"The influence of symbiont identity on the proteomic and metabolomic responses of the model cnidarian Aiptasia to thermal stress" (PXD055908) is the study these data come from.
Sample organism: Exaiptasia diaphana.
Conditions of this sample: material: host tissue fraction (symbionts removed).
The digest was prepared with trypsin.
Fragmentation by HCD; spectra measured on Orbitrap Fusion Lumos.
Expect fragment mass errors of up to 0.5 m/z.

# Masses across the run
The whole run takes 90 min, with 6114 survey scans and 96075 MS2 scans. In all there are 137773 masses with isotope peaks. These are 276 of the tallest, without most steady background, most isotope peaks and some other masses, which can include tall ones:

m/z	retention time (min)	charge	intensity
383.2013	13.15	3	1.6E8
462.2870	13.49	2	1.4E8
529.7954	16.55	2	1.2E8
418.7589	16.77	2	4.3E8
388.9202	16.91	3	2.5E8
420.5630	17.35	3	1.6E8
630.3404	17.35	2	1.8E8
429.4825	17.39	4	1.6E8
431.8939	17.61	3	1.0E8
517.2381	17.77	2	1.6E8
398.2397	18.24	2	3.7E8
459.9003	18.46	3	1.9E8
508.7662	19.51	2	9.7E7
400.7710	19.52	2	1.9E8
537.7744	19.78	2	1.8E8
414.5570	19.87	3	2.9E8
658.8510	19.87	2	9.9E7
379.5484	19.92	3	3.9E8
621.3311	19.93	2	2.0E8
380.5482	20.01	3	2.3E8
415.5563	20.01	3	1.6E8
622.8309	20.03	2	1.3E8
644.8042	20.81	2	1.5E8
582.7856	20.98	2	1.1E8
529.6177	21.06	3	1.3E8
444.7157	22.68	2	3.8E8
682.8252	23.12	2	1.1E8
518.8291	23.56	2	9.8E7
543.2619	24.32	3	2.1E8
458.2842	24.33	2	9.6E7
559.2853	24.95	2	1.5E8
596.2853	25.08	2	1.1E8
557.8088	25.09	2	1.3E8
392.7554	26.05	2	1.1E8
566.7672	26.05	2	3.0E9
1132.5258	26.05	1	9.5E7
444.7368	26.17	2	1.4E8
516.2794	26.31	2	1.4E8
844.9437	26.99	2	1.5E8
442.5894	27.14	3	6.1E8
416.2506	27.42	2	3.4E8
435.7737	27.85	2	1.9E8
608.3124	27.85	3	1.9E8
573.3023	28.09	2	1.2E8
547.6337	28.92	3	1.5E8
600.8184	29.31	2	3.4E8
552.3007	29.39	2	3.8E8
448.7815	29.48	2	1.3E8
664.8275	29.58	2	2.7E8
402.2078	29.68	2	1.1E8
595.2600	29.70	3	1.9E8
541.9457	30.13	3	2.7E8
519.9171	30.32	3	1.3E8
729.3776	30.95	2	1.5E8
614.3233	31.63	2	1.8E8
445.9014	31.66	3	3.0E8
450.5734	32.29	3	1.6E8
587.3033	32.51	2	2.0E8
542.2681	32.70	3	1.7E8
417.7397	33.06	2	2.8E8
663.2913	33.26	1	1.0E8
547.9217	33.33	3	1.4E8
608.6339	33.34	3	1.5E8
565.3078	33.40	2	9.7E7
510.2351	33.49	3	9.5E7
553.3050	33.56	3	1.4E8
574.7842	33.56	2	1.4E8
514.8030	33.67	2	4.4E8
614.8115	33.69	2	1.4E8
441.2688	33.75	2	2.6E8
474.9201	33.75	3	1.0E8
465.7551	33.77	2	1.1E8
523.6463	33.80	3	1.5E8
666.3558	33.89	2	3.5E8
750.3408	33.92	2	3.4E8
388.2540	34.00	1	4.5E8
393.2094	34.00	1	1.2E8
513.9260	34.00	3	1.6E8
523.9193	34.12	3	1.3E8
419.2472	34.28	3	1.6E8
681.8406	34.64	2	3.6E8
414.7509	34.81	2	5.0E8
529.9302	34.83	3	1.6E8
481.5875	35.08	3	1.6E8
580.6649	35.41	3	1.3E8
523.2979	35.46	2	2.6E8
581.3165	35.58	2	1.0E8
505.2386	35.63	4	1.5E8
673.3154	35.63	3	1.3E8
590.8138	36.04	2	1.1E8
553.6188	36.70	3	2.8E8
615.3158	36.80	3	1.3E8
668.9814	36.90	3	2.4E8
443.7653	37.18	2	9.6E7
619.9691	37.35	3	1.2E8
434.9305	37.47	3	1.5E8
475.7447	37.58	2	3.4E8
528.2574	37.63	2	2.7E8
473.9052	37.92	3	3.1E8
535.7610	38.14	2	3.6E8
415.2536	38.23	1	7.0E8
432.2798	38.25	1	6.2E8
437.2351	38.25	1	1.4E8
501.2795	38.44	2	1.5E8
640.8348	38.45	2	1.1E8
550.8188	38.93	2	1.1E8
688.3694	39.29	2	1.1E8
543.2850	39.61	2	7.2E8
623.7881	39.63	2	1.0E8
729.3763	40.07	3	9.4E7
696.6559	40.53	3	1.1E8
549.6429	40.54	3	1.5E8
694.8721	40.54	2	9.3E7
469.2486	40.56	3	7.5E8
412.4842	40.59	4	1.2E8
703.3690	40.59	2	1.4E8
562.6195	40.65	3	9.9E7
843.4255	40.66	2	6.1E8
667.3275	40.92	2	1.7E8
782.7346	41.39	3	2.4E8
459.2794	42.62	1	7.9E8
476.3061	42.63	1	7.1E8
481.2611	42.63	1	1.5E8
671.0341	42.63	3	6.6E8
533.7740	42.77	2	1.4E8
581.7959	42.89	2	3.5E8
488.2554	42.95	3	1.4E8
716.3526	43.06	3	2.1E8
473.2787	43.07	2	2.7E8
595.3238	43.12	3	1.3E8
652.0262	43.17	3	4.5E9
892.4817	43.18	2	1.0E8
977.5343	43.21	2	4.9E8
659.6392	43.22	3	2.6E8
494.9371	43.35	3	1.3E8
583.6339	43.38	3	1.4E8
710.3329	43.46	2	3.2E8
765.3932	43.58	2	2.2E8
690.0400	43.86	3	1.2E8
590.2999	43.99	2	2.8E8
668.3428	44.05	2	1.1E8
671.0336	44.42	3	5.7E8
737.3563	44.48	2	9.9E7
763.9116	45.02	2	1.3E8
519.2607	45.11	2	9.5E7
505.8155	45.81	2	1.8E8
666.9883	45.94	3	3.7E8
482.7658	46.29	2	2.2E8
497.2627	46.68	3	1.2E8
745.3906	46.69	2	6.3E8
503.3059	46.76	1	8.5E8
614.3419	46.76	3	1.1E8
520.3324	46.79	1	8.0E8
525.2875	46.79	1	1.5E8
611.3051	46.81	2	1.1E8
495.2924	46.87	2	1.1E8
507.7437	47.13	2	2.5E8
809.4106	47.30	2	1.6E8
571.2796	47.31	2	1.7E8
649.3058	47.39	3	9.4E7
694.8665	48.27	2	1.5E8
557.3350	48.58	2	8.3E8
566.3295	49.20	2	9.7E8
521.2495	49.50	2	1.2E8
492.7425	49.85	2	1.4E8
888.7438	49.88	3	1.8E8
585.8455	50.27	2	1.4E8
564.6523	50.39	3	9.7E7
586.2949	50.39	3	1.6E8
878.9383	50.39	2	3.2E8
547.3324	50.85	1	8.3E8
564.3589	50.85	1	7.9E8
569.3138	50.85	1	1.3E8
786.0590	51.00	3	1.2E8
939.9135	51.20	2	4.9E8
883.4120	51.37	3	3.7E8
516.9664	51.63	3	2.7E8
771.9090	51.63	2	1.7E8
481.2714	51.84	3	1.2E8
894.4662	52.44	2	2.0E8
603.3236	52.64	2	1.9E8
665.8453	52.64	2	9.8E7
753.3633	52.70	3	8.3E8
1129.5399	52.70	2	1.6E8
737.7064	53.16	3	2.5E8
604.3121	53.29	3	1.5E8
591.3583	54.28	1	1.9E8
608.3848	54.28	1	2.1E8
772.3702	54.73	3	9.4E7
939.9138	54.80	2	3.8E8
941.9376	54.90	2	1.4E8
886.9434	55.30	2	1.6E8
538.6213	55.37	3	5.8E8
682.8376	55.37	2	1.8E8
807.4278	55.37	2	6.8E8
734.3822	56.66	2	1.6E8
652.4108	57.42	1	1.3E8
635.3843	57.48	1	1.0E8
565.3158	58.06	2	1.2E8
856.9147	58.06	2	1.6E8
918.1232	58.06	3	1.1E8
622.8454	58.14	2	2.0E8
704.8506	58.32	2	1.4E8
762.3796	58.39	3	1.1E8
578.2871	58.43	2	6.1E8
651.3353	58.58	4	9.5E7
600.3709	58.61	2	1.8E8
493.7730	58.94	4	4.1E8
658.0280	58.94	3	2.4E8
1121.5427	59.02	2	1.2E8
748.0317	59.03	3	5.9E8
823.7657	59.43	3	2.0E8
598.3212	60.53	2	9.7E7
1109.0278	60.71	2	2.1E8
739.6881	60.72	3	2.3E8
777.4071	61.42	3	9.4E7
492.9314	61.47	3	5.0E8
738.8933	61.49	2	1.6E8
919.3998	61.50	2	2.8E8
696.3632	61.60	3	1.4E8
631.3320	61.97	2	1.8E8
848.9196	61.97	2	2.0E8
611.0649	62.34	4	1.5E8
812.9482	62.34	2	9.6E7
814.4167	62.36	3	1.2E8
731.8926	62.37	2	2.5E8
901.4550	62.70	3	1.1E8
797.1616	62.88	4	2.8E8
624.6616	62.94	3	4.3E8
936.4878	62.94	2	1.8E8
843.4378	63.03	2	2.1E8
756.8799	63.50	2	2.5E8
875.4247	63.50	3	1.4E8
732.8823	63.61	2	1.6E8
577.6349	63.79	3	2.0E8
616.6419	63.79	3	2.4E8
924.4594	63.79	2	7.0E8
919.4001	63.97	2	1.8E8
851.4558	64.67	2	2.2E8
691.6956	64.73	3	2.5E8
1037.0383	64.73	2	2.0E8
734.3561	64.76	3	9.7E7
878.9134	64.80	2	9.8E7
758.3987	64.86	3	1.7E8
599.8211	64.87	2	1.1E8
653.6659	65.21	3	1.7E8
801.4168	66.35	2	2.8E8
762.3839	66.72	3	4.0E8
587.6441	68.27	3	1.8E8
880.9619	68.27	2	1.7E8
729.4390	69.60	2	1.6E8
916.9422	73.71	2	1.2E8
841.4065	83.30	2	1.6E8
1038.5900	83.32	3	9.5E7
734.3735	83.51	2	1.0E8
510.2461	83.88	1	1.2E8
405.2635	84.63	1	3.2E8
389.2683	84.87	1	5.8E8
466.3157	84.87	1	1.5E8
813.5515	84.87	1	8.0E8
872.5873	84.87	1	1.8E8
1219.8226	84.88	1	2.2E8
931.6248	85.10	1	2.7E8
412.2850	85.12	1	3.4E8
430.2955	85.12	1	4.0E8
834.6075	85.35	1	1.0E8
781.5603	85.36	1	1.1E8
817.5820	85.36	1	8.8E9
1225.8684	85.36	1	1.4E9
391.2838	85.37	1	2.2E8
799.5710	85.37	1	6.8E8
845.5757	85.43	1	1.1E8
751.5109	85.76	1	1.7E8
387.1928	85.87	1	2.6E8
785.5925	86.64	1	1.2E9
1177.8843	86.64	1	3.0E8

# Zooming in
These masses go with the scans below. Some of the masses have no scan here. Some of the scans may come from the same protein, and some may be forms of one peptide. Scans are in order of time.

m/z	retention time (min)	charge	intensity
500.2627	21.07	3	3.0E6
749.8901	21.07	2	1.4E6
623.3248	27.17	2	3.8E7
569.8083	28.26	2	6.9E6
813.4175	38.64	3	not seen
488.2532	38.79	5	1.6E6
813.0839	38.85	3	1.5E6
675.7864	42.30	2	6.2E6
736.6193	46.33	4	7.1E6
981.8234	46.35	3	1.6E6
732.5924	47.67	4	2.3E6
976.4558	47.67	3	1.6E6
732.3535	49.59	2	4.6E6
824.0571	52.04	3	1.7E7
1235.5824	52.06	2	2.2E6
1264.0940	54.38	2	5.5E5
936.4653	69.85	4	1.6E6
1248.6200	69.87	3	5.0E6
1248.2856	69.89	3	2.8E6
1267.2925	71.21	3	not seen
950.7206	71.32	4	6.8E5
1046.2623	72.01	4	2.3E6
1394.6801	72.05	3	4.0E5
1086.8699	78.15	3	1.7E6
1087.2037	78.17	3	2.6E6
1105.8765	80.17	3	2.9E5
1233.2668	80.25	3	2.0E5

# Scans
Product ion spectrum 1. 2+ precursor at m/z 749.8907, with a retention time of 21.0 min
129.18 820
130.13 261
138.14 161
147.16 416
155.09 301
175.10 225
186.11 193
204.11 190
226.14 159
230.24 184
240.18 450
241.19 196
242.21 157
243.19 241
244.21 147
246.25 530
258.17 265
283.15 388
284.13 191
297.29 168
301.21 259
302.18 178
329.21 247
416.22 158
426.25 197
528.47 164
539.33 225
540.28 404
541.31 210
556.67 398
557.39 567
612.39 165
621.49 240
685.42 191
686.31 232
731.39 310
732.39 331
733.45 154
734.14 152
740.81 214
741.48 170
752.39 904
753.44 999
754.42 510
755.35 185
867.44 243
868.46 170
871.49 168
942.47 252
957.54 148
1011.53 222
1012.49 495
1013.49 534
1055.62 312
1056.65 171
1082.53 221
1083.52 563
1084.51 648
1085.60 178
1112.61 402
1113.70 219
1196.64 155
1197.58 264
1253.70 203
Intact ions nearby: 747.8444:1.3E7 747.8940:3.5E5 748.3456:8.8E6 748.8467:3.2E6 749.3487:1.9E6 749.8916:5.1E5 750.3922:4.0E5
Possible peptides:
#1 GSLEGPSGKEPVDVK | 0.99
Source protein: Calponin-homology (CH) domain-containing protein (A0A913WYH0)
Identified fragments: 147.16 y1+; 246.25 y2+; 557.39 y5+; 686.31 y6+; 871.49 y8+; 1055.62 y10+; 528.47 y10++; 1112.61 y11+; 621.49 y12++; 258.17 b3+; 541.31 b6+; 685.42 b8+; 942.47 b10+; 1253.70 b13+; 129.18 y1-H2O+; 539.33 y5-H2O+; 240.18 b3-H2O+; 426.25 b5-H2O+; 230.24 a3+; 416.22 a5+; 1011.53 a11+; 740.81 parent-H2O++; 1056.65 y10+ iso1; 1113.70 y11+ iso1

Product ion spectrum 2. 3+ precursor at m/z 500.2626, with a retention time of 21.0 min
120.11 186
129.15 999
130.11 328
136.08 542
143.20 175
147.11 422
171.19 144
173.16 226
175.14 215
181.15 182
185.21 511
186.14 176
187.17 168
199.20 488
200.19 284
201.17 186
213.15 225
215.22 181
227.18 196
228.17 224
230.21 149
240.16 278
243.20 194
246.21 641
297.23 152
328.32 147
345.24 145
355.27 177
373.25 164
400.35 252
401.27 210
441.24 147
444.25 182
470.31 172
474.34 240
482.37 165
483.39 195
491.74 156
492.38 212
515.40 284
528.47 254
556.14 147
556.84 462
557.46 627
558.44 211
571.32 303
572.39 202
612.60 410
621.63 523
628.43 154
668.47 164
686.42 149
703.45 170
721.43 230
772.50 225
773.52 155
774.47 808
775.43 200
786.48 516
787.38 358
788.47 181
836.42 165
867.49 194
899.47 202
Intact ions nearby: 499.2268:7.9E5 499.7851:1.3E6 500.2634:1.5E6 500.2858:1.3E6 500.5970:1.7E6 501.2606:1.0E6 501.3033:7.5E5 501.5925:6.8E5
The same neutral mass as scan 1, at another charge and at about the same time. Shared peaks include that scan's y1+, y2+, y5+, y6+, y10++ and y12++.
Possible peptides:
#1 GSLEGPSGKEPVDVK | 0.99
Source protein: Calponin-homology (CH) domain-containing protein (A0A913WYH0)
Identified fragments: 147.11 y1+; 246.21 y2+; 557.46 y5+; 686.42 y6+; 528.47 y10++; 556.84 y11++; 621.63 y12++; 721.43 y14++; 444.25 b5+; 628.43 b7+; 129.15 y1-H2O+; 228.17 y2-H2O+; 240.16 b3-H2O+; 230.21 a3+; 558.44 y5+ iso1

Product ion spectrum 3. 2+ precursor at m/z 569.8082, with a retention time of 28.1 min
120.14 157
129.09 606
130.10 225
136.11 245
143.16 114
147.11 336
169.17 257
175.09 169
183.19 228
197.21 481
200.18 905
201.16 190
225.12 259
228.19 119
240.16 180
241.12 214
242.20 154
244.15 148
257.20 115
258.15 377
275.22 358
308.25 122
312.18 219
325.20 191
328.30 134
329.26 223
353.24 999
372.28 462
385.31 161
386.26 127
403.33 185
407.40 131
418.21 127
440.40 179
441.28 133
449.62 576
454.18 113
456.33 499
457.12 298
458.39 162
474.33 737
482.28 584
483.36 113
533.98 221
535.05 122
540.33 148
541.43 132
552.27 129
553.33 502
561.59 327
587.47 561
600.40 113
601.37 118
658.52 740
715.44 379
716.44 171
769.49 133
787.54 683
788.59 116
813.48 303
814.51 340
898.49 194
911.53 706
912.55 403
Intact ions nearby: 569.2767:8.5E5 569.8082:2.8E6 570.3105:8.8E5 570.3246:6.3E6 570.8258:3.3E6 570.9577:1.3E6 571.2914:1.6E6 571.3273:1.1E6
Possible peptides:
#1 NIPVDVEPQK | 0.99
Source protein: Calponin-homology (CH) domain-containing protein (A0A913WYH0)
Identified fragments: 147.11 y1+; 275.22 y2+; 372.28 y3+; 600.40 y5+; 715.44 y6+; 814.51 y7+; 911.53 y8+; 456.33 y8++; 228.19 b2+; 325.20 b3+; 257.20 y2-H2O+; 308.25 b3-NH3+; 200.18 a2+; 716.44 y6+ iso1; 912.55 y8+ iso1

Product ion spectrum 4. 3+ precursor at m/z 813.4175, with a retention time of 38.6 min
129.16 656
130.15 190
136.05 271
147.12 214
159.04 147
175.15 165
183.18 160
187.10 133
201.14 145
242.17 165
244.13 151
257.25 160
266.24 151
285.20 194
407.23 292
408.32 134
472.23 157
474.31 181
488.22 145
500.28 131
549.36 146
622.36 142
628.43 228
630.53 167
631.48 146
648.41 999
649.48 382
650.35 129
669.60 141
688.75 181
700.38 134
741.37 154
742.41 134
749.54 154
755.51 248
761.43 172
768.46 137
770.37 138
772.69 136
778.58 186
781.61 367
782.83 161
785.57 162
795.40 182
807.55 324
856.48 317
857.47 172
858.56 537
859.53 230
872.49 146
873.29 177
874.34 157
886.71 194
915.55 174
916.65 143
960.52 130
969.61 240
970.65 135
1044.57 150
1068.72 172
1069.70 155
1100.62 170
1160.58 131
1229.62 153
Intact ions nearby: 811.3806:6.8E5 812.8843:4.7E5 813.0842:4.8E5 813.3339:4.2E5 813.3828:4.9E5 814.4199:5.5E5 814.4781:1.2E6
Possible peptides:
#1 EPGPHKLDIKYDGEPIPGSPYK selected as M+1 | 0.90
Source protein: Calponin-homology (CH) domain-containing protein (A0A913WYH0)
Identified fragments: 147.12 y1+; 407.23 y3+; 648.41 y6+; 761.43 y7+; 858.56 y8+; 1044.57 y10+; 960.52 y17++; 770.37 y21+++; 129.16 y1-H2O+; 500.28 b5-H2O+; 628.43 b6-H2O+; 741.37 b7-H2O+; 856.48 b8-H2O+; 781.61 b14-H2O++; 969.61 b9-H2O+ or y9-H2O+; 136.05 imm Y; 649.48 y6+ iso1; 859.53 y8+ iso1

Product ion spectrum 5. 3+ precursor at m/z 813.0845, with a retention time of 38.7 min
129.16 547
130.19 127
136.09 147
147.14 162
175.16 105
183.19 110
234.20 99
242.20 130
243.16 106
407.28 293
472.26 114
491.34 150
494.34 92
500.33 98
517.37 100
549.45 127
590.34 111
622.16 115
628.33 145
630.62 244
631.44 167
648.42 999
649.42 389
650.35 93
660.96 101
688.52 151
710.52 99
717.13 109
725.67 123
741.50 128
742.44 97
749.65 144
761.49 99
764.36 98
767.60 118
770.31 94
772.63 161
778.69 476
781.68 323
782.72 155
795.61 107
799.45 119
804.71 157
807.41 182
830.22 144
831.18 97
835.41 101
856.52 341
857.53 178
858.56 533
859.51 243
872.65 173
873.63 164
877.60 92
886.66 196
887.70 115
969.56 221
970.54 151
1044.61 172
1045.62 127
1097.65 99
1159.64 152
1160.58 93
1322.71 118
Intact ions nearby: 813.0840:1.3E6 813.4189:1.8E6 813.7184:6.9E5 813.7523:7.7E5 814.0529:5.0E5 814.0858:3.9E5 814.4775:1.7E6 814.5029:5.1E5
Possible peptides:
#1 EPGPHKLDIKYDGEPIPGSPYK | 0.99
Source protein: Calponin-homology (CH) domain-containing protein (A0A913WYH0)
Identified fragments: 147.14 y1+; 407.28 y3+; 494.34 y4+; 648.42 y6+; 761.49 y7+; 858.56 y8+; 1044.61 y10+; 1159.64 y11+; 1322.71 y12+; 770.31 y21+++; 129.16 y1-H2O+; 500.33 b5-H2O+; 628.33 b6-H2O+; 741.50 b7-H2O+; 856.52 b8-H2O+; 688.52 b12-H2O++; 886.66 b16-H2O++; 717.13 b13-H2O++ or y13-H2O++; 969.56 b9-H2O+ or y9-H2O+; 807.41 parent-H2O+++; 136.09 imm Y; 649.42 y6+ iso1; 857.53 b8-H2O+ iso1; 859.51 y8+ iso1; 1045.62 y10+ iso1; 1160.58 y11+ iso1

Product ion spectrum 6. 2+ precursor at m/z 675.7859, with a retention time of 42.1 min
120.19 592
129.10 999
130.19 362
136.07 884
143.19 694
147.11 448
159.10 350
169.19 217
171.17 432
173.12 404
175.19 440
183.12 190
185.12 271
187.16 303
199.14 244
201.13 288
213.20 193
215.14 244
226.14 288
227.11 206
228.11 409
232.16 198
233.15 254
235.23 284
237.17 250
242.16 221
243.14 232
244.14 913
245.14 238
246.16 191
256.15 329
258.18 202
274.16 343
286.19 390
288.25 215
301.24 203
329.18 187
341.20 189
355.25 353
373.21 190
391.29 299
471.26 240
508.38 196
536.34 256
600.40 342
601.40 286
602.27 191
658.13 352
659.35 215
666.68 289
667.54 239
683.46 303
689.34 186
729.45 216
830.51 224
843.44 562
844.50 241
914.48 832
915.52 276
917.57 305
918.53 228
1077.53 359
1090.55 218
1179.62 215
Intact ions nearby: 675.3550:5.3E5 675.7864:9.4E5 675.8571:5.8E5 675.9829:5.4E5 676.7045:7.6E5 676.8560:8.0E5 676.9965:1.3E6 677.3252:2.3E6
Possible peptides:
#1 DGTYAC(cam)FYEPK | 0.99
Source protein: Calponin-homology (CH) domain-containing protein (A0A913WYH0)
Identified fragments: 147.11 y1+; 244.14 y2+; 373.21 y3+; 536.34 y4+; 683.46 y5+; 843.44 y6+; 914.48 y7+; 1077.53 y8+; 173.12 b2+; 274.16 b3+; 508.38 b5+; 129.10 y1-H2O+; 226.14 y2-H2O+; 256.15 b3-H2O+; 666.68 parent-H2O++; 120.19 imm F; 136.07 imm Y; 844.50 y6+ iso1; 915.52 y7+ iso1

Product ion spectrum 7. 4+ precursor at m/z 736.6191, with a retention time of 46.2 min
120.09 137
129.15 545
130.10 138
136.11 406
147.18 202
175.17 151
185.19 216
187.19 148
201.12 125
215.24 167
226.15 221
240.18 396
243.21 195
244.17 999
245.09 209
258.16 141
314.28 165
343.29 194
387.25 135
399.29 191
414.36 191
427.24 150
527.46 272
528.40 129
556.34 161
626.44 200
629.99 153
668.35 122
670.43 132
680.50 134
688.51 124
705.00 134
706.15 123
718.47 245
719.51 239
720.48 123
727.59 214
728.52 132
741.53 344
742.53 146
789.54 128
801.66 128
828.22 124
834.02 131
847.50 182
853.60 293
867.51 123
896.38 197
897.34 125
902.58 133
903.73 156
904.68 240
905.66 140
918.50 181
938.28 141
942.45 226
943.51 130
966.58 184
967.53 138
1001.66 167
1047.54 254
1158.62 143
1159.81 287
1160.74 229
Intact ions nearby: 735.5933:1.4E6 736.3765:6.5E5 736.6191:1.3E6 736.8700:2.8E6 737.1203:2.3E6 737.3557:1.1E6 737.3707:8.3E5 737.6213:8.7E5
Against scan 1, this peptide measures about 1444.68 Da heavier. Recurring here: that scan's b3+, b10+ and y1+.
Possible peptides:
#1 GSLEGPSGKEPVDVKDNGDGTYDVLAVPK | 0.99
Source protein: Calponin-homology (CH) domain-containing protein (A0A913WYH0)
Identified fragments: 147.18 y1+; 244.17 y2+; 343.29 y3+; 414.36 y4+; 527.46 y5+; 626.44 y6+; 741.53 y7+; 904.68 y8+; 903.73 y17++; 1001.66 y19++; 1158.62 y22++; 258.16 b3+; 387.25 b4+; 942.45 b10+; 1159.81 b23++; 129.15 y1-H2O+; 240.18 b3-H2O+; 789.54 b16-H2O++; 136.11 imm Y; 528.40 y5+ iso1; 742.53 y7+ iso1; 905.66 y8+ iso1; 943.51 b10+ iso1

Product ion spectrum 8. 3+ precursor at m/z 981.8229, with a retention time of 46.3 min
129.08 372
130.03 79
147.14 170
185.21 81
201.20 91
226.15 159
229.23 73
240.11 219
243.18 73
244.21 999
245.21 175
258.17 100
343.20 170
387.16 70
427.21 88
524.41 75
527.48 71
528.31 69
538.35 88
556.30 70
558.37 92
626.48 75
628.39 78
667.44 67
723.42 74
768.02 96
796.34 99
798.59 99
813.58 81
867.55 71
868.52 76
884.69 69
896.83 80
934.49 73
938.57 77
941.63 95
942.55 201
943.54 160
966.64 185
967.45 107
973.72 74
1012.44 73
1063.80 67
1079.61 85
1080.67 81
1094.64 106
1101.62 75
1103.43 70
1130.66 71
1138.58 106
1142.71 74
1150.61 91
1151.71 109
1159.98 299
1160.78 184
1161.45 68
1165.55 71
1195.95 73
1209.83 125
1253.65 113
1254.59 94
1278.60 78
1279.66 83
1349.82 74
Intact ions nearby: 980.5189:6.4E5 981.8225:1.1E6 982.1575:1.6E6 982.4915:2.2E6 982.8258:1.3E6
Same neutral mass as scan 7, in a different charge state and at about the same time. The peaks in common include that scan's b4+, b10+, b23++, y1+, y2+, y3+, y5+ and y6+.
Possible peptides:
#1 GSLEGPSGKEPVDVKDNGDGTYDVLAVPK | 0.99
Source protein: Calponin-homology (CH) domain-containing protein (A0A913WYH0)
Identified fragments: 147.14 y1+; 244.21 y2+; 343.20 y3+; 527.48 y5+; 626.48 y6+; 258.17 b3+; 387.16 b4+; 628.39 b7+; 813.58 b9+; 942.55 b10+; 1138.58 b12+; 1253.65 b13+; 798.59 b16++; 941.63 b19++; 1159.98 b23++; 129.08 y1-H2O+; 226.15 y2-H2O+; 240.11 b3-H2O+; 427.21 b5-NH3+; 796.34 y15++ or b9-NH3+; 1254.59 b13+ iso1

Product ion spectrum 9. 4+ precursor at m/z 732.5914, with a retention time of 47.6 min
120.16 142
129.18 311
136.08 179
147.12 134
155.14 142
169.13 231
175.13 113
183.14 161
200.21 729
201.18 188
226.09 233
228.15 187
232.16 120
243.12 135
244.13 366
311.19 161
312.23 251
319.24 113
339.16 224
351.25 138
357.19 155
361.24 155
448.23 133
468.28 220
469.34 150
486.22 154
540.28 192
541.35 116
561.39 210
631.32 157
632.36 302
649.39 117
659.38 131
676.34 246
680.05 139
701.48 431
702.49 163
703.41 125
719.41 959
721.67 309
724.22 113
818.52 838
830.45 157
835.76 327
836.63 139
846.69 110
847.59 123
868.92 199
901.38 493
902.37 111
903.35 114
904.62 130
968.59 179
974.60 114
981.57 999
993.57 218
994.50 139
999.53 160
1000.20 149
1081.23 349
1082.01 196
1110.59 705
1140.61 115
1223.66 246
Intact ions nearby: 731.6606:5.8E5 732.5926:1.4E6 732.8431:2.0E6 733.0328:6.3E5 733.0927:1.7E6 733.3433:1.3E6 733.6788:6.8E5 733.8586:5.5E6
Possible peptides:
#1 NIPVDVEPQKDGTYAC(cam)FYEPKDEGR | 0.99
Source protein: Calponin-homology (CH) domain-containing protein (A0A913WYH0)
Identified fragments: 175.13 y1+; 232.16 y2+; 361.24 y3+; 701.48 y6+; 351.25 y6++; 830.45 y7+; 993.57 y8+; 1140.61 y9+; 818.52 y13++; 904.62 y15++; 1081.23 y18++; 835.76 y21+++; 228.15 b2+; 200.21 a2+; 120.16 imm F; 136.08 imm Y; 702.49 y6+ iso1; 994.50 y8+ iso1

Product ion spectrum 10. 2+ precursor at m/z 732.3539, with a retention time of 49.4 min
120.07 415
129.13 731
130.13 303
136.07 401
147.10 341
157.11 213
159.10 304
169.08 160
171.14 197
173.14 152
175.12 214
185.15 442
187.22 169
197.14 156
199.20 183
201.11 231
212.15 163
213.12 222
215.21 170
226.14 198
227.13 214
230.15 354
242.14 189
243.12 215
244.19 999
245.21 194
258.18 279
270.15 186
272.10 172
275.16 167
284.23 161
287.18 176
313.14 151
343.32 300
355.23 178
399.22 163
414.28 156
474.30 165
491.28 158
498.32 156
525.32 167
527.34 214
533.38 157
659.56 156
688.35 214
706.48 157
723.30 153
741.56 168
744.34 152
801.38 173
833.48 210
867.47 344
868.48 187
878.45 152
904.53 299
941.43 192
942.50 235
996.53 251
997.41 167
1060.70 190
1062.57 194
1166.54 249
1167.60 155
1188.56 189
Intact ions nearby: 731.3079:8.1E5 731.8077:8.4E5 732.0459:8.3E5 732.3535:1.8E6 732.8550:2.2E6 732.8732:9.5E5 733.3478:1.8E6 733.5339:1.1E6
Compared with scan 8, this peptide measures about 1479.75 Da lighter. Recurring here: scan 8's y1+, y2+, y3+ and y5+.
Possible peptides:
#1 DNGDGTYDVLAVPK | 0.99
Source protein: Calponin-homology (CH) domain-containing protein (A0A913WYH0)
Identified fragments: 147.10 y1+; 244.19 y2+; 343.32 y3+; 414.28 y4+; 527.34 y5+; 741.56 y7+; 904.53 y8+; 1062.57 y10+; 230.15 b2+; 287.18 b3+; 723.30 b7+; 129.13 y1-H2O+; 226.14 y2-H2O+; 227.13 y2-NH3+; 212.15 b2-H2O+; 213.12 b2-NH3+; 270.15 b3-NH3+; 136.07 imm Y

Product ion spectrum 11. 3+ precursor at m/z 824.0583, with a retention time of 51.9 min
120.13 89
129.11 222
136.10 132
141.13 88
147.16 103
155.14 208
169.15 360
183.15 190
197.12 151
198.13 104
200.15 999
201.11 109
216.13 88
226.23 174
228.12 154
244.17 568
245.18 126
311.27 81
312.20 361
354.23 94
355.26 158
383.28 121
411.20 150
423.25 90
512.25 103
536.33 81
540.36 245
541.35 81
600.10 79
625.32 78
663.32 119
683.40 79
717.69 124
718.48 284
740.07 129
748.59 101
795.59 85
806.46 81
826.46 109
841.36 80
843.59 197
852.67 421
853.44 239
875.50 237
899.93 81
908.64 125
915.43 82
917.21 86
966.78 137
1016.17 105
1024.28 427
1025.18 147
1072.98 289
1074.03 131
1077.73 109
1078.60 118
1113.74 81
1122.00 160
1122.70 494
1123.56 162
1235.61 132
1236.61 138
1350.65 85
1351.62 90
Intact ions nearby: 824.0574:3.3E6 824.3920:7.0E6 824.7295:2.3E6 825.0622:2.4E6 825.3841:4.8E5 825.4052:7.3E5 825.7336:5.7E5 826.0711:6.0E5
Relative to scan 9, this peptide measures about 457.18 Da lighter. The peaks in common include scan 9's b2+. Moved by the same mass, divided by the ion's charge: scan 9's y6+ to 244.17 (y2+ here), y8+ to 536.33 (y4+ here), y9+ to 683.40 (y5+ here), y18++ to 852.67 (y14++ here).
Possible peptides:
#1 NIPVDVEPQKDGTYAC(cam)FYEPK | 0.99
Source protein: Calponin-homology (CH) domain-containing protein (A0A913WYH0)
Identified fragments: 147.16 y1+; 244.17 y2+; 536.33 y4+; 683.40 y5+; 1350.65 y11+; 740.07 y12++; 852.67 y14++; 917.21 y15++; 966.78 y16++; 1024.28 y17++; 1122.00 y19++; 748.59 y19+++; 228.12 b2+; 129.11 y1-H2O+; 226.23 y2-H2O+; 355.26 y3-H2O+; 200.15 a2+; 843.59 y6+ or y14-H2O++; 1235.61 b11+ or y10+; 120.13 imm F; 136.10 imm Y; 1351.62 y11+ iso1

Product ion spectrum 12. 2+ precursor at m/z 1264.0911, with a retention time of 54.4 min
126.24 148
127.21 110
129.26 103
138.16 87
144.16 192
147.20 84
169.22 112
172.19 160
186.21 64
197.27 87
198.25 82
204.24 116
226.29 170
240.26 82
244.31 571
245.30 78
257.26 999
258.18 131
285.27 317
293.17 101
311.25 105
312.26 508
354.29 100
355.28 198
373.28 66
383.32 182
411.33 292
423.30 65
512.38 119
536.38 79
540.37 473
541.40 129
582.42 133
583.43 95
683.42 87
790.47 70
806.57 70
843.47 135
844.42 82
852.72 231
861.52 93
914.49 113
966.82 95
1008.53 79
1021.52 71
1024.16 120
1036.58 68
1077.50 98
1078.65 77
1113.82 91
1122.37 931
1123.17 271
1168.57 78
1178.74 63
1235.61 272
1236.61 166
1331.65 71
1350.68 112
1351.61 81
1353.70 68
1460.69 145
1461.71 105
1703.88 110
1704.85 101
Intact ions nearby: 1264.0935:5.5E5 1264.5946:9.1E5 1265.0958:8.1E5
Compared with scan 11, the neutral mass is about 57.01 Da heavier. Shared peaks include that scan's y2+, y4+, y5+, y11+, y14++, y16++, y17++ and y19++. Shifted by that mass: that scan's b2+ to 285.27.
Possible peptides:
#1 (cam)-NIPVDVEPQKDGTYAC(cam)FYEPK | 0.90
Source protein: Calponin-homology (CH) domain-containing protein (A0A913WYH0)
Identified fragments: 147.20 y1+; 244.31 y2+; 373.28 y3+; 536.38 y4+; 683.42 y5+; 843.47 y6+; 914.49 y7+; 1077.50 y8+; 1235.61 y10+; 1350.68 y11+; 1703.88 y14+; 852.72 y14++; 966.82 y16++; 1024.16 y17++; 1122.37 y19++; 172.19 b1+; 285.27 b2+; 129.26 y1-H2O+; 226.29 y2-H2O+; 355.28 y3-H2O+; 1460.69 y12-H2O+; 806.57 b7-H2O+; 1331.65 b12-H2O+; 144.16 a1+; 257.26 a2+; 354.29 a3+; 1021.52 a9+; 844.42 y6+ iso1; 1078.65 y8+ iso1; 1236.61 y10+ iso1; 1351.61 y11+ iso1; 1704.85 y14+ iso1

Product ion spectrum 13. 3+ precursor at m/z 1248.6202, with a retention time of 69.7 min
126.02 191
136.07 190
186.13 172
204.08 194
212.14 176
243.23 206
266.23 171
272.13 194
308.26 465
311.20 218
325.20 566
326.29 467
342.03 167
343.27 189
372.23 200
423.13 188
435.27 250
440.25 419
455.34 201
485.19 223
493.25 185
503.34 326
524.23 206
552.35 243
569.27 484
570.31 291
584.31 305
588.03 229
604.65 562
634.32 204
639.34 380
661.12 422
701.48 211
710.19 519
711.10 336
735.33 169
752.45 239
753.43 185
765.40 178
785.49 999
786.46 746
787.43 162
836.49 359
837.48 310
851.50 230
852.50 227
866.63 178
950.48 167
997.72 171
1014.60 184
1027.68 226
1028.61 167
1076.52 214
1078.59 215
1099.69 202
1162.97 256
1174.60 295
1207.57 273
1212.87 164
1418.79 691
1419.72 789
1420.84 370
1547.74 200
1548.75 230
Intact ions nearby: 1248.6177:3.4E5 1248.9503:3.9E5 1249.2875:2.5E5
Possible peptides:
#1 NPIDEPAVNQELVYGVDASAIEPFFNQPGKC(cam)PVK selected as M+1 | 0.98
Source protein: Calponin-homology (CH) domain-containing protein (A0A913WYH0)
Identified fragments: 343.27 y3+; 503.34 y4+; 785.49 y7+; 1027.68 y9+; 1174.60 y10+; 588.03 y10++; 1418.79 y12+; 1547.74 y13+; 866.63 y15++; 212.14 b2+; 325.20 b3+; 440.25 b4+; 569.27 b5+; 836.49 b8+; 950.48 b9+; 1078.59 b10+; 1207.57 b11+; 1419.72 b13+; 485.19 y4-H2O+; 423.13 b4-NH3+; 552.35 b5-NH3+; 997.72 b19-H2O++; 1162.97 b22++ or y21++; 136.07 imm Y; 1028.61 y9+ iso1; 1420.84 b13+ iso1

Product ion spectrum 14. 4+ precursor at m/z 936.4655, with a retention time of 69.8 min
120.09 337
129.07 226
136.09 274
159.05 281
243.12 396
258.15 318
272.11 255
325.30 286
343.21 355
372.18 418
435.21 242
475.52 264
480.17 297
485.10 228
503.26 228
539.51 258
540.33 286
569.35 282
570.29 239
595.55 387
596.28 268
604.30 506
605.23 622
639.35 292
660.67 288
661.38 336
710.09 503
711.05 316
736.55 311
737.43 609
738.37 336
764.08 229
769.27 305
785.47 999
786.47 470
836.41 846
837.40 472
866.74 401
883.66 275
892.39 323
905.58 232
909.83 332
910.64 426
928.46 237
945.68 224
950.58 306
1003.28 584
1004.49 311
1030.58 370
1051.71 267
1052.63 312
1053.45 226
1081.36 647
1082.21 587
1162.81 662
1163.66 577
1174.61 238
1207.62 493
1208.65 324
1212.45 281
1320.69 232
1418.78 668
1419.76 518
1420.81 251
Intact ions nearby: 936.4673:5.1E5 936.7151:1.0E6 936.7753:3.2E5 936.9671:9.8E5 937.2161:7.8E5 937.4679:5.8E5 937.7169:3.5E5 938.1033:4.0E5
Possible peptides:
#1 NPIDEPAVNQELVYGVDASAIEPFFNQPGKC(cam)PVK | 0.98
Source protein: Calponin-homology (CH) domain-containing protein (A0A913WYH0)
Identified fragments: 343.21 y3+; 503.26 y4+; 785.47 y7+; 1174.61 y10+; 1418.78 y12+; 710.09 y12++; 866.74 y15++; 945.68 y17++; 1003.28 y18++; 1052.63 y19++; 1081.36 y20++; 1162.81 y21++; 1212.45 y22++; 569.35 b5+; 737.43 b7+; 836.41 b8+; 950.58 b9+; 1207.62 b11+; 1320.69 b12+; 129.07 y1-H2O+; 325.30 b3+ or y3-H2O+; 120.09 imm F; 136.09 imm Y; 738.37 b7+ iso1; 786.47 y7+ iso1; 837.40 b8+ iso1; 1208.65 b11+ iso1

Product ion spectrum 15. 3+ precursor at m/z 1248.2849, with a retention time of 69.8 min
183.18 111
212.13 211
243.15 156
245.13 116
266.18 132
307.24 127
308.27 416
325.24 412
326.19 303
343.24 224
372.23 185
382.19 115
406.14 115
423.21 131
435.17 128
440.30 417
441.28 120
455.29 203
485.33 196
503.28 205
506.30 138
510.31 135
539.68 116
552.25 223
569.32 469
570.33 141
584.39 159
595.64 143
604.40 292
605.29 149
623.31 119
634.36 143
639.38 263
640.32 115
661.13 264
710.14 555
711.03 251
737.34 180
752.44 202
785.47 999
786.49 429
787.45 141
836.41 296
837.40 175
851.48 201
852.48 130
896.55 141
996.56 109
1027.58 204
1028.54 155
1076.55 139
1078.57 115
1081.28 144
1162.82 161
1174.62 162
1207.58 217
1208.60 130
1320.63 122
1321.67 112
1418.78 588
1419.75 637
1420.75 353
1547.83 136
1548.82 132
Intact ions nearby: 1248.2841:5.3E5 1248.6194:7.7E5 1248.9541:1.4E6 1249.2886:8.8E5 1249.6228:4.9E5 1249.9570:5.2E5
The same neutral mass as scan 14, in a different charge state and at about the same time. The peaks in common include that scan's y3+, y4+, y7+, y10+, y12+, y12++, y20++ and y21++.
Possible peptides:
#1 NPIDEPAVNQELVYGVDASAIEPFFNQPGKC(cam)PVK | 0.99
Source protein: Calponin-homology (CH) domain-containing protein (A0A913WYH0)
Identified fragments: 343.24 y3+; 503.28 y4+; 785.47 y7+; 1027.58 y9+; 1174.62 y10+; 1321.67 y11+; 1418.78 y12+; 710.14 y12++; 1547.83 y13+; 1081.28 y20++; 1162.82 y21++; 212.13 b2+; 325.24 b3+; 440.30 b4+; 569.32 b5+; 737.34 b7+; 836.41 b8+; 1078.57 b10+; 1207.58 b11+; 1320.63 b12+; 1419.75 b13+; 485.33 y4-H2O+; 896.55 y8-NH3+; 307.24 b3-H2O+; 308.27 b3-NH3+; 423.21 b4-NH3+; 552.25 b5-NH3+; 441.28 b4+ iso1; 570.33 b5+ iso1; 786.49 y7+ iso1; 837.40 b8+ iso1; 1028.54 y9+ iso1; 1208.60 b11+ iso1; 1420.75 b13+ iso1; 1548.82 y13+ iso1

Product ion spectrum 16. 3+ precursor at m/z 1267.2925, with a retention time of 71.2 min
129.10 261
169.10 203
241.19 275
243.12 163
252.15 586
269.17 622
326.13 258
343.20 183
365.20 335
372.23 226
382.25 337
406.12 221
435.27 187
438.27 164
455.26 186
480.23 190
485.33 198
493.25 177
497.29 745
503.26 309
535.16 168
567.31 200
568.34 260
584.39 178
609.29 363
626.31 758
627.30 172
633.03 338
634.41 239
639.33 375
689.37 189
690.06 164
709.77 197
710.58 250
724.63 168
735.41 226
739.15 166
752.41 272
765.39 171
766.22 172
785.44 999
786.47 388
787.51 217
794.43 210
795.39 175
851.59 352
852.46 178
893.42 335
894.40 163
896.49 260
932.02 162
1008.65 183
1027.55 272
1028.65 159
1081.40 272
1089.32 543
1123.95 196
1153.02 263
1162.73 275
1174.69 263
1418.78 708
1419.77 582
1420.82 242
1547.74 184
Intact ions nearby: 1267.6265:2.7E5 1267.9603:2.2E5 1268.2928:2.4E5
Possible peptides:
#1 (cam)-NPIDEPAVNQELVYGVDASAIEPFFNQPGKC(cam)PVK | 0.35
#2 anything else | 0.65
Source protein: Calponin-homology (CH) domain-containing protein (A0A913WYH0), if the peptide is right
Identified fragments: 343.20 y3+; 503.26 y4+; 785.44 y7+; 1027.55 y9+; 1174.69 y10+; 1418.78 y12+; 1547.74 y13+; 1081.40 y20++; 1162.73 y21++; 932.02 y25+++; 269.17 b2+; 382.25 b3+; 497.29 b4+; 626.31 b5+; 794.43 b7+; 893.42 b8+; 568.34 b10++; 633.03 b11++; 689.37 b12++; 739.15 b13++; 129.10 y1-H2O+; 485.33 y4-H2O+; 896.49 y8-NH3+; 365.20 b3-NH3+; 480.23 b4-NH3+; 609.29 b5-NH3+; 241.19 a2+; 252.15 b2-NH3+ or y4++; 627.30 b5+ iso1; 786.47 y7+ iso1; 894.40 b8+ iso1; 1028.65 y9+ iso1; 1419.77 y12+ iso1

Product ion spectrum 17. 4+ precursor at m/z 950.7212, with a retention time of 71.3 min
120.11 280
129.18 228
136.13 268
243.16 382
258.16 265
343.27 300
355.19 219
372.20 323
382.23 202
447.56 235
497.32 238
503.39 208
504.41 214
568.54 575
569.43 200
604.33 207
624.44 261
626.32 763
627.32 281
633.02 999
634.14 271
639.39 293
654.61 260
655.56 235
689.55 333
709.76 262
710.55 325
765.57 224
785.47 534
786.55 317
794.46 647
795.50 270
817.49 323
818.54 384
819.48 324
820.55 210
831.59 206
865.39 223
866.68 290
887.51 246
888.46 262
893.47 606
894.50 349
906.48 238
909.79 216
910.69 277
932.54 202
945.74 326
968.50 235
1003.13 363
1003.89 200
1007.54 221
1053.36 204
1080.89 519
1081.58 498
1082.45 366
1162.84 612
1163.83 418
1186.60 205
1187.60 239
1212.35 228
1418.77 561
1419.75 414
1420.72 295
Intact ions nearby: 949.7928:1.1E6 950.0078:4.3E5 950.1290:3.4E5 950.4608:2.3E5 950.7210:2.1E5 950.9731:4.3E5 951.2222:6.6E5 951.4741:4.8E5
Relative to scan 14, the neutral mass is about 57.02 Da heavier. The peaks in common include scan 14's y4+, y7+, y12+, y15++, y17++, y20++, y21++ and y22++. Moved by the same mass: scan 14's b5+ to 626.32, b7+ to 794.46, b8+ to 893.47, b9+ to 1007.54.
Possible peptides:
#1 (cam)-NPIDEPAVNQELVYGVDASAIEPFFNQPGKC(cam)PVK | 0.65
#2 anything else | 0.35
Source protein: Calponin-homology (CH) domain-containing protein (A0A913WYH0), if the peptide is right
Identified fragments: 343.27 y3+; 503.39 y4+; 785.47 y7+; 1418.77 y12+; 866.68 y15++; 945.74 y17++; 1080.89 y20++; 1162.84 y21++; 1212.35 y22++; 382.23 b3+; 497.32 b4+; 626.32 b5+; 794.46 b7+; 893.47 b8+; 1007.54 b9+; 504.41 b9++; 633.02 b11++; 689.55 b12++; 129.18 y1-H2O+; 1003.13 y18++ or y27+++; 120.11 imm F; 136.13 imm Y; 627.32 b5+ iso1; 786.55 y7+ iso1; 795.50 b7+ iso1; 894.50 b8+ iso1; 1419.75 y12+ iso1

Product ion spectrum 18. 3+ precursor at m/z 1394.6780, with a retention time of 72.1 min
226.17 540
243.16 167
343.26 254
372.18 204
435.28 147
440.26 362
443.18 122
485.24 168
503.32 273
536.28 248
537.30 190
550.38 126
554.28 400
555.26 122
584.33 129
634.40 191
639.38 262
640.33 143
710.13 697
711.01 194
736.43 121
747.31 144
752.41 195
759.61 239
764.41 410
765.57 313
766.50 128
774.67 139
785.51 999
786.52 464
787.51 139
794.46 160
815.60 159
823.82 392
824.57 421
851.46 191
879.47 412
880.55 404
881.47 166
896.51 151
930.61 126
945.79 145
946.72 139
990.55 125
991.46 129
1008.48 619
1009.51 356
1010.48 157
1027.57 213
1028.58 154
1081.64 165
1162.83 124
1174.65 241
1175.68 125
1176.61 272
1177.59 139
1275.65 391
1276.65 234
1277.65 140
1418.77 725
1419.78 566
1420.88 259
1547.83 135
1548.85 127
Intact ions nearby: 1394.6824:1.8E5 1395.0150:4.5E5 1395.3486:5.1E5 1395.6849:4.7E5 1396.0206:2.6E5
Relative to scan 14, this peptide measures about 439.18 Da heavier. Shared peaks include scan 14's y3+, y4+, y7+, y10+, y12+, y12++, y17++ and y21++. Moved by the same mass: scan 14's b5+ to 1008.48 (b9+ here), b7+ to 1176.61 (b11+ here), b8+ to 1275.65 (b12+ here).
Possible peptides:
#1 C(pyrocam)APKNPIDEPAVNQELVYGVDASAIEPFFNQPGKC(cam)PVK | 0.70
#2 anything else | 0.30
Source protein: Calponin-homology (CH) domain-containing protein (A0A913WYH0), if the peptide is right
Identified fragments: 343.26 y3+; 503.32 y4+; 785.51 y7+; 1027.57 y9+; 1174.65 y10+; 1418.77 y12+; 710.13 y12++; 1547.83 y13+; 774.67 y13++; 945.79 y17++; 1162.83 y21++; 440.26 b4+; 554.28 b5+; 764.41 b7+; 879.47 b8+; 1008.48 b9+; 1176.61 b11+; 1275.65 b12+; 759.61 b14++; 823.82 b15++; 485.24 y4-H2O+; 896.51 y8-NH3+; 536.28 b5-H2O+; 634.40 b6-NH3+; 747.31 b7-NH3+; 990.55 b9-H2O+; 991.46 b9-NH3+; 736.43 a7+; 851.46 a8+; 555.26 b5+ iso1; 786.52 y7+ iso1; 1009.51 b9+ iso1; 1028.58 y9+ iso1; 1175.68 y10+ iso1; 1177.59 b11+ iso1; 1276.65 b12+ iso1; 1419.78 y12+ iso1; 1548.85 y13+ iso1

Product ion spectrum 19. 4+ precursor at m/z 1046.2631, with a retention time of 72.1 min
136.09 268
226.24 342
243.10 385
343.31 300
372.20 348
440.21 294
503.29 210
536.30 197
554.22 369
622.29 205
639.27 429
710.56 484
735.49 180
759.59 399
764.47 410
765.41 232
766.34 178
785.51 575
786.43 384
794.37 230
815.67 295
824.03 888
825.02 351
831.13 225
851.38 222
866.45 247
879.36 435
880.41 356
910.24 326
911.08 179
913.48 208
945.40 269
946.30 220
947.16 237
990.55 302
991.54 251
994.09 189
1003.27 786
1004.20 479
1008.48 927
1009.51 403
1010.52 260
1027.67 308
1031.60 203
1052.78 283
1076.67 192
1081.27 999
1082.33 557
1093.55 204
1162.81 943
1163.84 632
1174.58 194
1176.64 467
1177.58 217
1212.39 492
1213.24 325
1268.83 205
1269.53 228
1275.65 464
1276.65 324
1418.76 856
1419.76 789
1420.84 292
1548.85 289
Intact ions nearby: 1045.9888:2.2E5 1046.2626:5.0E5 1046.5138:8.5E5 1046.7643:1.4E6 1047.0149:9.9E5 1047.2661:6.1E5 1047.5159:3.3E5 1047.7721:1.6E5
Relative to scan 14, the neutral mass is about 439.19 Da heavier. The peaks in common include that scan's y7+, y10+, y12+, y15++, y19++, y20++, y21++ and y22++. Shifted by that mass: scan 14's b5+ to 1008.48 (b9+ here), b7+ to 1176.64 (b11+ here), b8+ to 1275.65 (b12+ here).
Possible peptides:
#1 C(pyrocam)APKNPIDEPAVNQELVYGVDASAIEPFFNQPGKC(cam)PVK | 0.70
#2 anything else | 0.30
Source protein: Calponin-homology (CH) domain-containing protein (A0A913WYH0), if the peptide is right
Identified fragments: 343.31 y3+; 503.29 y4+; 785.51 y7+; 913.48 y8+; 1027.67 y9+; 1174.58 y10+; 1418.76 y12+; 831.13 y14++; 866.45 y15++; 910.24 y16++; 1052.78 y19++; 1081.27 y20++; 1162.81 y21++; 1212.39 y22++; 1268.83 y23++; 440.21 b4+; 554.22 b5+; 764.47 b7+; 879.36 b8+; 1008.48 b9+; 1176.64 b11+; 1275.65 b12+; 759.59 b14++; 824.03 b15++; 536.30 b5-H2O+; 851.38 a8+; 1003.27 y18++ or y27+++; 136.09 imm Y; 765.41 b7+ iso1; 1009.51 b9+ iso1; 1177.58 b11+ iso1; 1276.65 b12+ iso1; 1419.76 y12+ iso1

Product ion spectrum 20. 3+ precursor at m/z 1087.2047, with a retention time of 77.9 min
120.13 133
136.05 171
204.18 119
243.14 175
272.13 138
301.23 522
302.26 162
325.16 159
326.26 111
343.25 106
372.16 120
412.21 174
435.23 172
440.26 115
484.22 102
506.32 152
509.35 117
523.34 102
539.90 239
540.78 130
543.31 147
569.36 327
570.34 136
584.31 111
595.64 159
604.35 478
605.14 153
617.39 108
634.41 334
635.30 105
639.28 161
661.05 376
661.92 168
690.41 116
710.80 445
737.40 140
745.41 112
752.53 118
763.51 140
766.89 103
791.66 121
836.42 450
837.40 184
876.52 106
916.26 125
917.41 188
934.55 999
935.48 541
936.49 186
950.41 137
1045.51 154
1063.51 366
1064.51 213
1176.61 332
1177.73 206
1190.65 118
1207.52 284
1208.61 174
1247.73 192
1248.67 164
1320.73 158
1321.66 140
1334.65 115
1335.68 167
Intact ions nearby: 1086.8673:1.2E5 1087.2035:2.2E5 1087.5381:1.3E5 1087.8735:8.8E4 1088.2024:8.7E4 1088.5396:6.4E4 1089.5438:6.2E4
Possible peptides:
#1 NPIDEPAVNQELVYGVDASAIEPFFNQPGK selected as M+1 | 0.98
Source protein: Calponin-homology (CH) domain-containing protein (A0A913WYH0)
Identified fragments: 204.18 y2+; 301.23 y3+; 543.31 y5+; 272.13 y5++; 690.41 y6+; 837.40 y7+; 934.55 y8+; 1063.51 y9+; 1176.61 y10+; 1247.73 y11+; 1334.65 y12+; 325.16 b3+; 440.26 b4+; 569.36 b5+; 737.40 b7+; 836.42 b8+; 950.41 b9+; 1207.52 b11+; 604.35 b11++; 1320.73 b12+; 661.05 b12++; 917.41 y8-NH3+; 1045.51 y9-H2O+; 412.21 y4-NH3+ or a4+; 120.13 imm F; 136.05 imm Y; 570.34 b5+ iso1; 935.48 y8+ iso1; 1064.51 y9+ iso1; 1177.73 y10+ iso1; 1208.61 b11+ iso1; 1248.67 y11+ iso1; 1321.66 b12+ iso1

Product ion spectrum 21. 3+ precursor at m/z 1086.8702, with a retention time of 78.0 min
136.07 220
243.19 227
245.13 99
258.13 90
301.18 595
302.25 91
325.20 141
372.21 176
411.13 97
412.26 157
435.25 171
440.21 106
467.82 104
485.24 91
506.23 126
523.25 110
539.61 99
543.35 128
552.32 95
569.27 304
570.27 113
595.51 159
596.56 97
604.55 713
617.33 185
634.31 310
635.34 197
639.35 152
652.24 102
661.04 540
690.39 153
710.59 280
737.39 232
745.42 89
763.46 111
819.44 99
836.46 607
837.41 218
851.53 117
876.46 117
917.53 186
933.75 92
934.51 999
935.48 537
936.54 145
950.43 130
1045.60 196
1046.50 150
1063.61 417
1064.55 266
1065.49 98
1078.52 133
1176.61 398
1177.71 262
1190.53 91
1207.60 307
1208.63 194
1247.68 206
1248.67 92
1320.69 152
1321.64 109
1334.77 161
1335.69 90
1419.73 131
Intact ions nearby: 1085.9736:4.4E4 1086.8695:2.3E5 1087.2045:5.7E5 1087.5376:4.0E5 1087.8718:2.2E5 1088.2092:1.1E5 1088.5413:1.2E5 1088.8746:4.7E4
Against scan 15, the neutral mass is about 484.24 Da lighter. Recurring here: that scan's b4+, b5+, b7+, b8+, b10+, b11+, b12+ and b13+. Shifted by that mass: that scan's y7+ to 301.18 (y3+ here), y9+ to 543.35 (y5+ here), y10+ to 690.39 (y6+ here), y11+ to 837.41 (y7+ here), y12+ to 934.51 (y8+ here).
Possible peptides:
#1 NPIDEPAVNQELVYGVDASAIEPFFNQPGK | 0.99
Source protein: Calponin-homology (CH) domain-containing protein (A0A913WYH0)
Identified fragments: 301.18 y3+; 543.35 y5+; 690.39 y6+; 837.41 y7+; 934.51 y8+; 467.82 y8++; 1063.61 y9+; 1176.61 y10+; 1247.68 y11+; 1334.77 y12+; 325.20 b3+; 440.21 b4+; 569.27 b5+; 737.39 b7+; 836.46 b8+; 950.43 b9+; 1078.52 b10+; 1207.60 b11+; 604.55 b11++; 1320.69 b12+; 661.04 b12++; 1419.73 b13+; 710.59 b13++; 917.53 y8-NH3+; 1045.60 y9-H2O+; 552.32 b5-NH3+; 1190.53 b11-NH3+; 412.26 y4-NH3+ or a4+; 819.44 b8-NH3+ or y7-H2O+; 136.07 imm Y; 570.27 b5+ iso1; 935.48 y8+ iso1; 1064.55 y9+ iso1; 1177.71 y10+ iso1; 1208.63 b11+ iso1; 1248.67 y11+ iso1; 1321.64 b12+ iso1; 1335.69 y12+ iso1

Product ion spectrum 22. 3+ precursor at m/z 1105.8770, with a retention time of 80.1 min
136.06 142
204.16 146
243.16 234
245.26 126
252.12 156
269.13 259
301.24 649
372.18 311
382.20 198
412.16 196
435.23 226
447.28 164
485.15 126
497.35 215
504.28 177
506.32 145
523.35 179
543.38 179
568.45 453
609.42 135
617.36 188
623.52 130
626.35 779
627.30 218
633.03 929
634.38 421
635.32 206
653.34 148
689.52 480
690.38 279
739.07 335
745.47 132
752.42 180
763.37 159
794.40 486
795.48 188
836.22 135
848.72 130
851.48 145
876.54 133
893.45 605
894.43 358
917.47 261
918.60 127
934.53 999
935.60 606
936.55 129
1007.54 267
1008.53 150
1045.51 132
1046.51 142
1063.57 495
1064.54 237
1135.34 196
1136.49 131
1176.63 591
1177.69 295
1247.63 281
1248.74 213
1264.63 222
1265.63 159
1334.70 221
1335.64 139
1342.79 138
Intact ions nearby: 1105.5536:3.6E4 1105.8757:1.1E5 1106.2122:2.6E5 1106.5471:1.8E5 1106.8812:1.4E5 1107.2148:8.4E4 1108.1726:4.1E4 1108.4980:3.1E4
Relative to scan 21, the neutral mass is about 57.02 Da heavier. Recurring here: scan 21's y3+, y5+, y6+, y8+, y9+, y10+ and y12+. Shifted by that mass: that scan's b3+ to 382.20, b4+ to 497.35, b5+ to 626.35, b7+ to 794.40, b8+ to 893.45.
Possible peptides:
#1 (cam)-NPIDEPAVNQELVYGVDASAIEPFFNQPGK | 0.60
#2 anything else | 0.40
Source protein: Calponin-homology (CH) domain-containing protein (A0A913WYH0), if the peptide is right
Identified fragments: 204.16 y2+; 301.24 y3+; 543.38 y5+; 690.38 y6+; 934.53 y8+; 1063.57 y9+; 1176.63 y10+; 1334.70 y12+; 269.13 b2+; 382.20 b3+; 497.35 b4+; 626.35 b5+; 794.40 b7+; 893.45 b8+; 1007.54 b9+; 568.45 b10++; 1264.63 b11+; 633.03 b11++; 689.52 b12++; 739.07 b13++; 917.47 y8-NH3+; 1045.51 y9-H2O+; 1046.51 y9-NH3+; 252.12 b2-NH3+; 876.54 b8-NH3+; 1247.63 y11+ or b11-NH3+; 136.06 imm Y; 627.30 b5+ iso1; 795.48 b7+ iso1; 894.43 b8+ iso1; 918.60 y8-NH3+ iso1; 935.60 y8+ iso1; 1008.53 b9+ iso1; 1064.54 y9+ iso1; 1177.69 y10+ iso1; 1265.63 b11+ iso1; 1335.64 y12+ iso1

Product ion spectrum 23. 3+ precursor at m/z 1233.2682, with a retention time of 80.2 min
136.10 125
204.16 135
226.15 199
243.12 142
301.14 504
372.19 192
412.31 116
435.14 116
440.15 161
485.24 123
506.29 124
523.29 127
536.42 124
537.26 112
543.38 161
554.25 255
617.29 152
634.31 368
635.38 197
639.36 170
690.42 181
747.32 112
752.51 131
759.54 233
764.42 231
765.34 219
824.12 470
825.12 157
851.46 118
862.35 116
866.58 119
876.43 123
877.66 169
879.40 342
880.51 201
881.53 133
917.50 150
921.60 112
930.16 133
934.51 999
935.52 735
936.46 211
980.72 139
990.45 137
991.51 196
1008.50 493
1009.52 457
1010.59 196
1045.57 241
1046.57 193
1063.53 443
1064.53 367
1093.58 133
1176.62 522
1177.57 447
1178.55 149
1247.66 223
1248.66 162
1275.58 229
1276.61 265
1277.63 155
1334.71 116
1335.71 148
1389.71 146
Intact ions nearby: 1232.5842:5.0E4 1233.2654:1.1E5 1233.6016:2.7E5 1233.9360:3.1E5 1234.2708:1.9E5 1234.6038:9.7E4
Against scan 21, the neutral mass is about 439.19 Da heavier. Shared peaks include scan 21's y3+, y5+, y6+, y8+, y9+, y10+, y11+ and y12+. Shifted by that mass: scan 21's b3+ to 764.42 (b7+ here), b4+ to 879.40 (b8+ here), b5+ to 1008.50 (b9+ here), b8+ to 1275.58 (b12+ here), b9+ to 1389.71 (b13+ here).
Possible peptides:
#1 C(pyrocam)APKNPIDEPAVNQELVYGVDASAIEPFFNQPGK | 0.70
#2 anything else | 0.30
Source protein: Calponin-homology (CH) domain-containing protein (A0A913WYH0), if the peptide is right
Identified fragments: 204.16 y2+; 301.14 y3+; 543.38 y5+; 690.42 y6+; 934.51 y8+; 1063.53 y9+; 1176.62 y10+; 1247.66 y11+; 1334.71 y12+; 554.25 b5+; 764.42 b7+; 879.40 b8+; 1008.50 b9+; 1275.58 b12+; 1389.71 b13+; 759.54 b14++; 824.12 b15++; 930.16 b17++; 917.50 y8-NH3+; 1045.57 y9-H2O+; 634.31 b6-NH3+; 747.32 b7-NH3+; 862.35 b8-NH3+; 990.45 b9-H2O+; 991.51 b9-NH3+; 851.46 a8+; 440.15 b4+ or b8++; 136.10 imm Y; 635.38 b6-NH3+ iso1; 935.52 y8+ iso1; 1046.57 y9-H2O+ iso1; 1064.53 y9+ iso1; 1177.57 y10+ iso1; 1248.66 y11+ iso1

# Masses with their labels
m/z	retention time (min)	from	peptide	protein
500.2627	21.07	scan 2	GSLEGPSGKEPVDVK	Calponin-homology (CH) domain-containing protein (A0A913WYH0)
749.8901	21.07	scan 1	GSLEGPSGKEPVDVK	Calponin-homology (CH) domain-containing protein (A0A913WYH0)
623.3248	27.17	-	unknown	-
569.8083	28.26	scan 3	NIPVDVEPQK	Calponin-homology (CH) domain-containing protein (A0A913WYH0)
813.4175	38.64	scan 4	EPGPHKLDIKYDGEPIPGSPYK selected as M+1	Calponin-homology (CH) domain-containing protein (A0A913WYH0)
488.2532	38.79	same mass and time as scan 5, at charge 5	EPGPHKLDIKYDGEPIPGSPYK	Calponin-homology (CH) domain-containing protein (A0A913WYH0)
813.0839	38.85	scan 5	EPGPHKLDIKYDGEPIPGSPYK	Calponin-homology (CH) domain-containing protein (A0A913WYH0)
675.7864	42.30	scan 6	DGTYAC(cam)FYEPK	Calponin-homology (CH) domain-containing protein (A0A913WYH0)
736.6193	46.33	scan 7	GSLEGPSGKEPVDVKDNGDGTYDVLAVPK	Calponin-homology (CH) domain-containing protein (A0A913WYH0)
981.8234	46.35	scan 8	GSLEGPSGKEPVDVKDNGDGTYDVLAVPK	Calponin-homology (CH) domain-containing protein (A0A913WYH0)
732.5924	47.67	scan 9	NIPVDVEPQKDGTYAC(cam)FYEPKDEGR	Calponin-homology (CH) domain-containing protein (A0A913WYH0)
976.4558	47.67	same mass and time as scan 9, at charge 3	NIPVDVEPQKDGTYAC(cam)FYEPKDEGR	Calponin-homology (CH) domain-containing protein (A0A913WYH0)
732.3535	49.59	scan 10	DNGDGTYDVLAVPK	Calponin-homology (CH) domain-containing protein (A0A913WYH0)
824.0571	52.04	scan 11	NIPVDVEPQKDGTYAC(cam)FYEPK	Calponin-homology (CH) domain-containing protein (A0A913WYH0)
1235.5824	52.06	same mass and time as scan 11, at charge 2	NIPVDVEPQKDGTYAC(cam)FYEPK	Calponin-homology (CH) domain-containing protein (A0A913WYH0)
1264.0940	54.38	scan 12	(cam)-NIPVDVEPQKDGTYAC(cam)FYEPK	Calponin-homology (CH) domain-containing protein (A0A913WYH0)
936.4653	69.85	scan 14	NPIDEPAVNQELVYGVDASAIEPFFNQPGKC(cam)PVK	Calponin-homology (CH) domain-containing protein (A0A913WYH0)
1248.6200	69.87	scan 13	NPIDEPAVNQELVYGVDASAIEPFFNQPGKC(cam)PVK selected as M+1	Calponin-homology (CH) domain-containing protein (A0A913WYH0)
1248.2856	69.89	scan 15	NPIDEPAVNQELVYGVDASAIEPFFNQPGKC(cam)PVK	Calponin-homology (CH) domain-containing protein (A0A913WYH0)
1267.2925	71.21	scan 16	(cam)-NPIDEPAVNQELVYGVDASAIEPFFNQPGKC(cam)PVK (only a guess)	Calponin-homology (CH) domain-containing protein (A0A913WYH0), if the peptide is right
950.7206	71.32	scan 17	(cam)-NPIDEPAVNQELVYGVDASAIEPFFNQPGKC(cam)PVK (uncertain)	Calponin-homology (CH) domain-containing protein (A0A913WYH0), if the peptide is right
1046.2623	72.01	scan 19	C(pyrocam)APKNPIDEPAVNQELVYGVDASAIEPFFNQPGKC(cam)PVK (uncertain)	Calponin-homology (CH) domain-containing protein (A0A913WYH0), if the peptide is right
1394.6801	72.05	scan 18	C(pyrocam)APKNPIDEPAVNQELVYGVDASAIEPFFNQPGKC(cam)PVK (uncertain)	Calponin-homology (CH) domain-containing protein (A0A913WYH0), if the peptide is right
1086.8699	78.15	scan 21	NPIDEPAVNQELVYGVDASAIEPFFNQPGK	Calponin-homology (CH) domain-containing protein (A0A913WYH0)
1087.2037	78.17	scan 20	NPIDEPAVNQELVYGVDASAIEPFFNQPGK selected as M+1	Calponin-homology (CH) domain-containing protein (A0A913WYH0)
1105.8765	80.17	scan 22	(cam)-NPIDEPAVNQELVYGVDASAIEPFFNQPGK (uncertain)	Calponin-homology (CH) domain-containing protein (A0A913WYH0), if the peptide is right
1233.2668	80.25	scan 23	C(pyrocam)APKNPIDEPAVNQELVYGVDASAIEPFFNQPGK (uncertain)	Calponin-homology (CH) domain-containing protein (A0A913WYH0), if the peptide is right

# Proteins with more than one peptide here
- Scans 1, 2, 3, 4, 5, 6, 7, 8, 9, 10, 11, 12, 13, 14, 15, 20 and 21: 10 peptides of Calponin-homology (CH) domain-containing protein (A0A913WYH0). These scans cover residues 1774-1798 and 1836-1920 of its 3233 residues. Scans 16, 17, 18, 19, 22 and 23 may belong here too.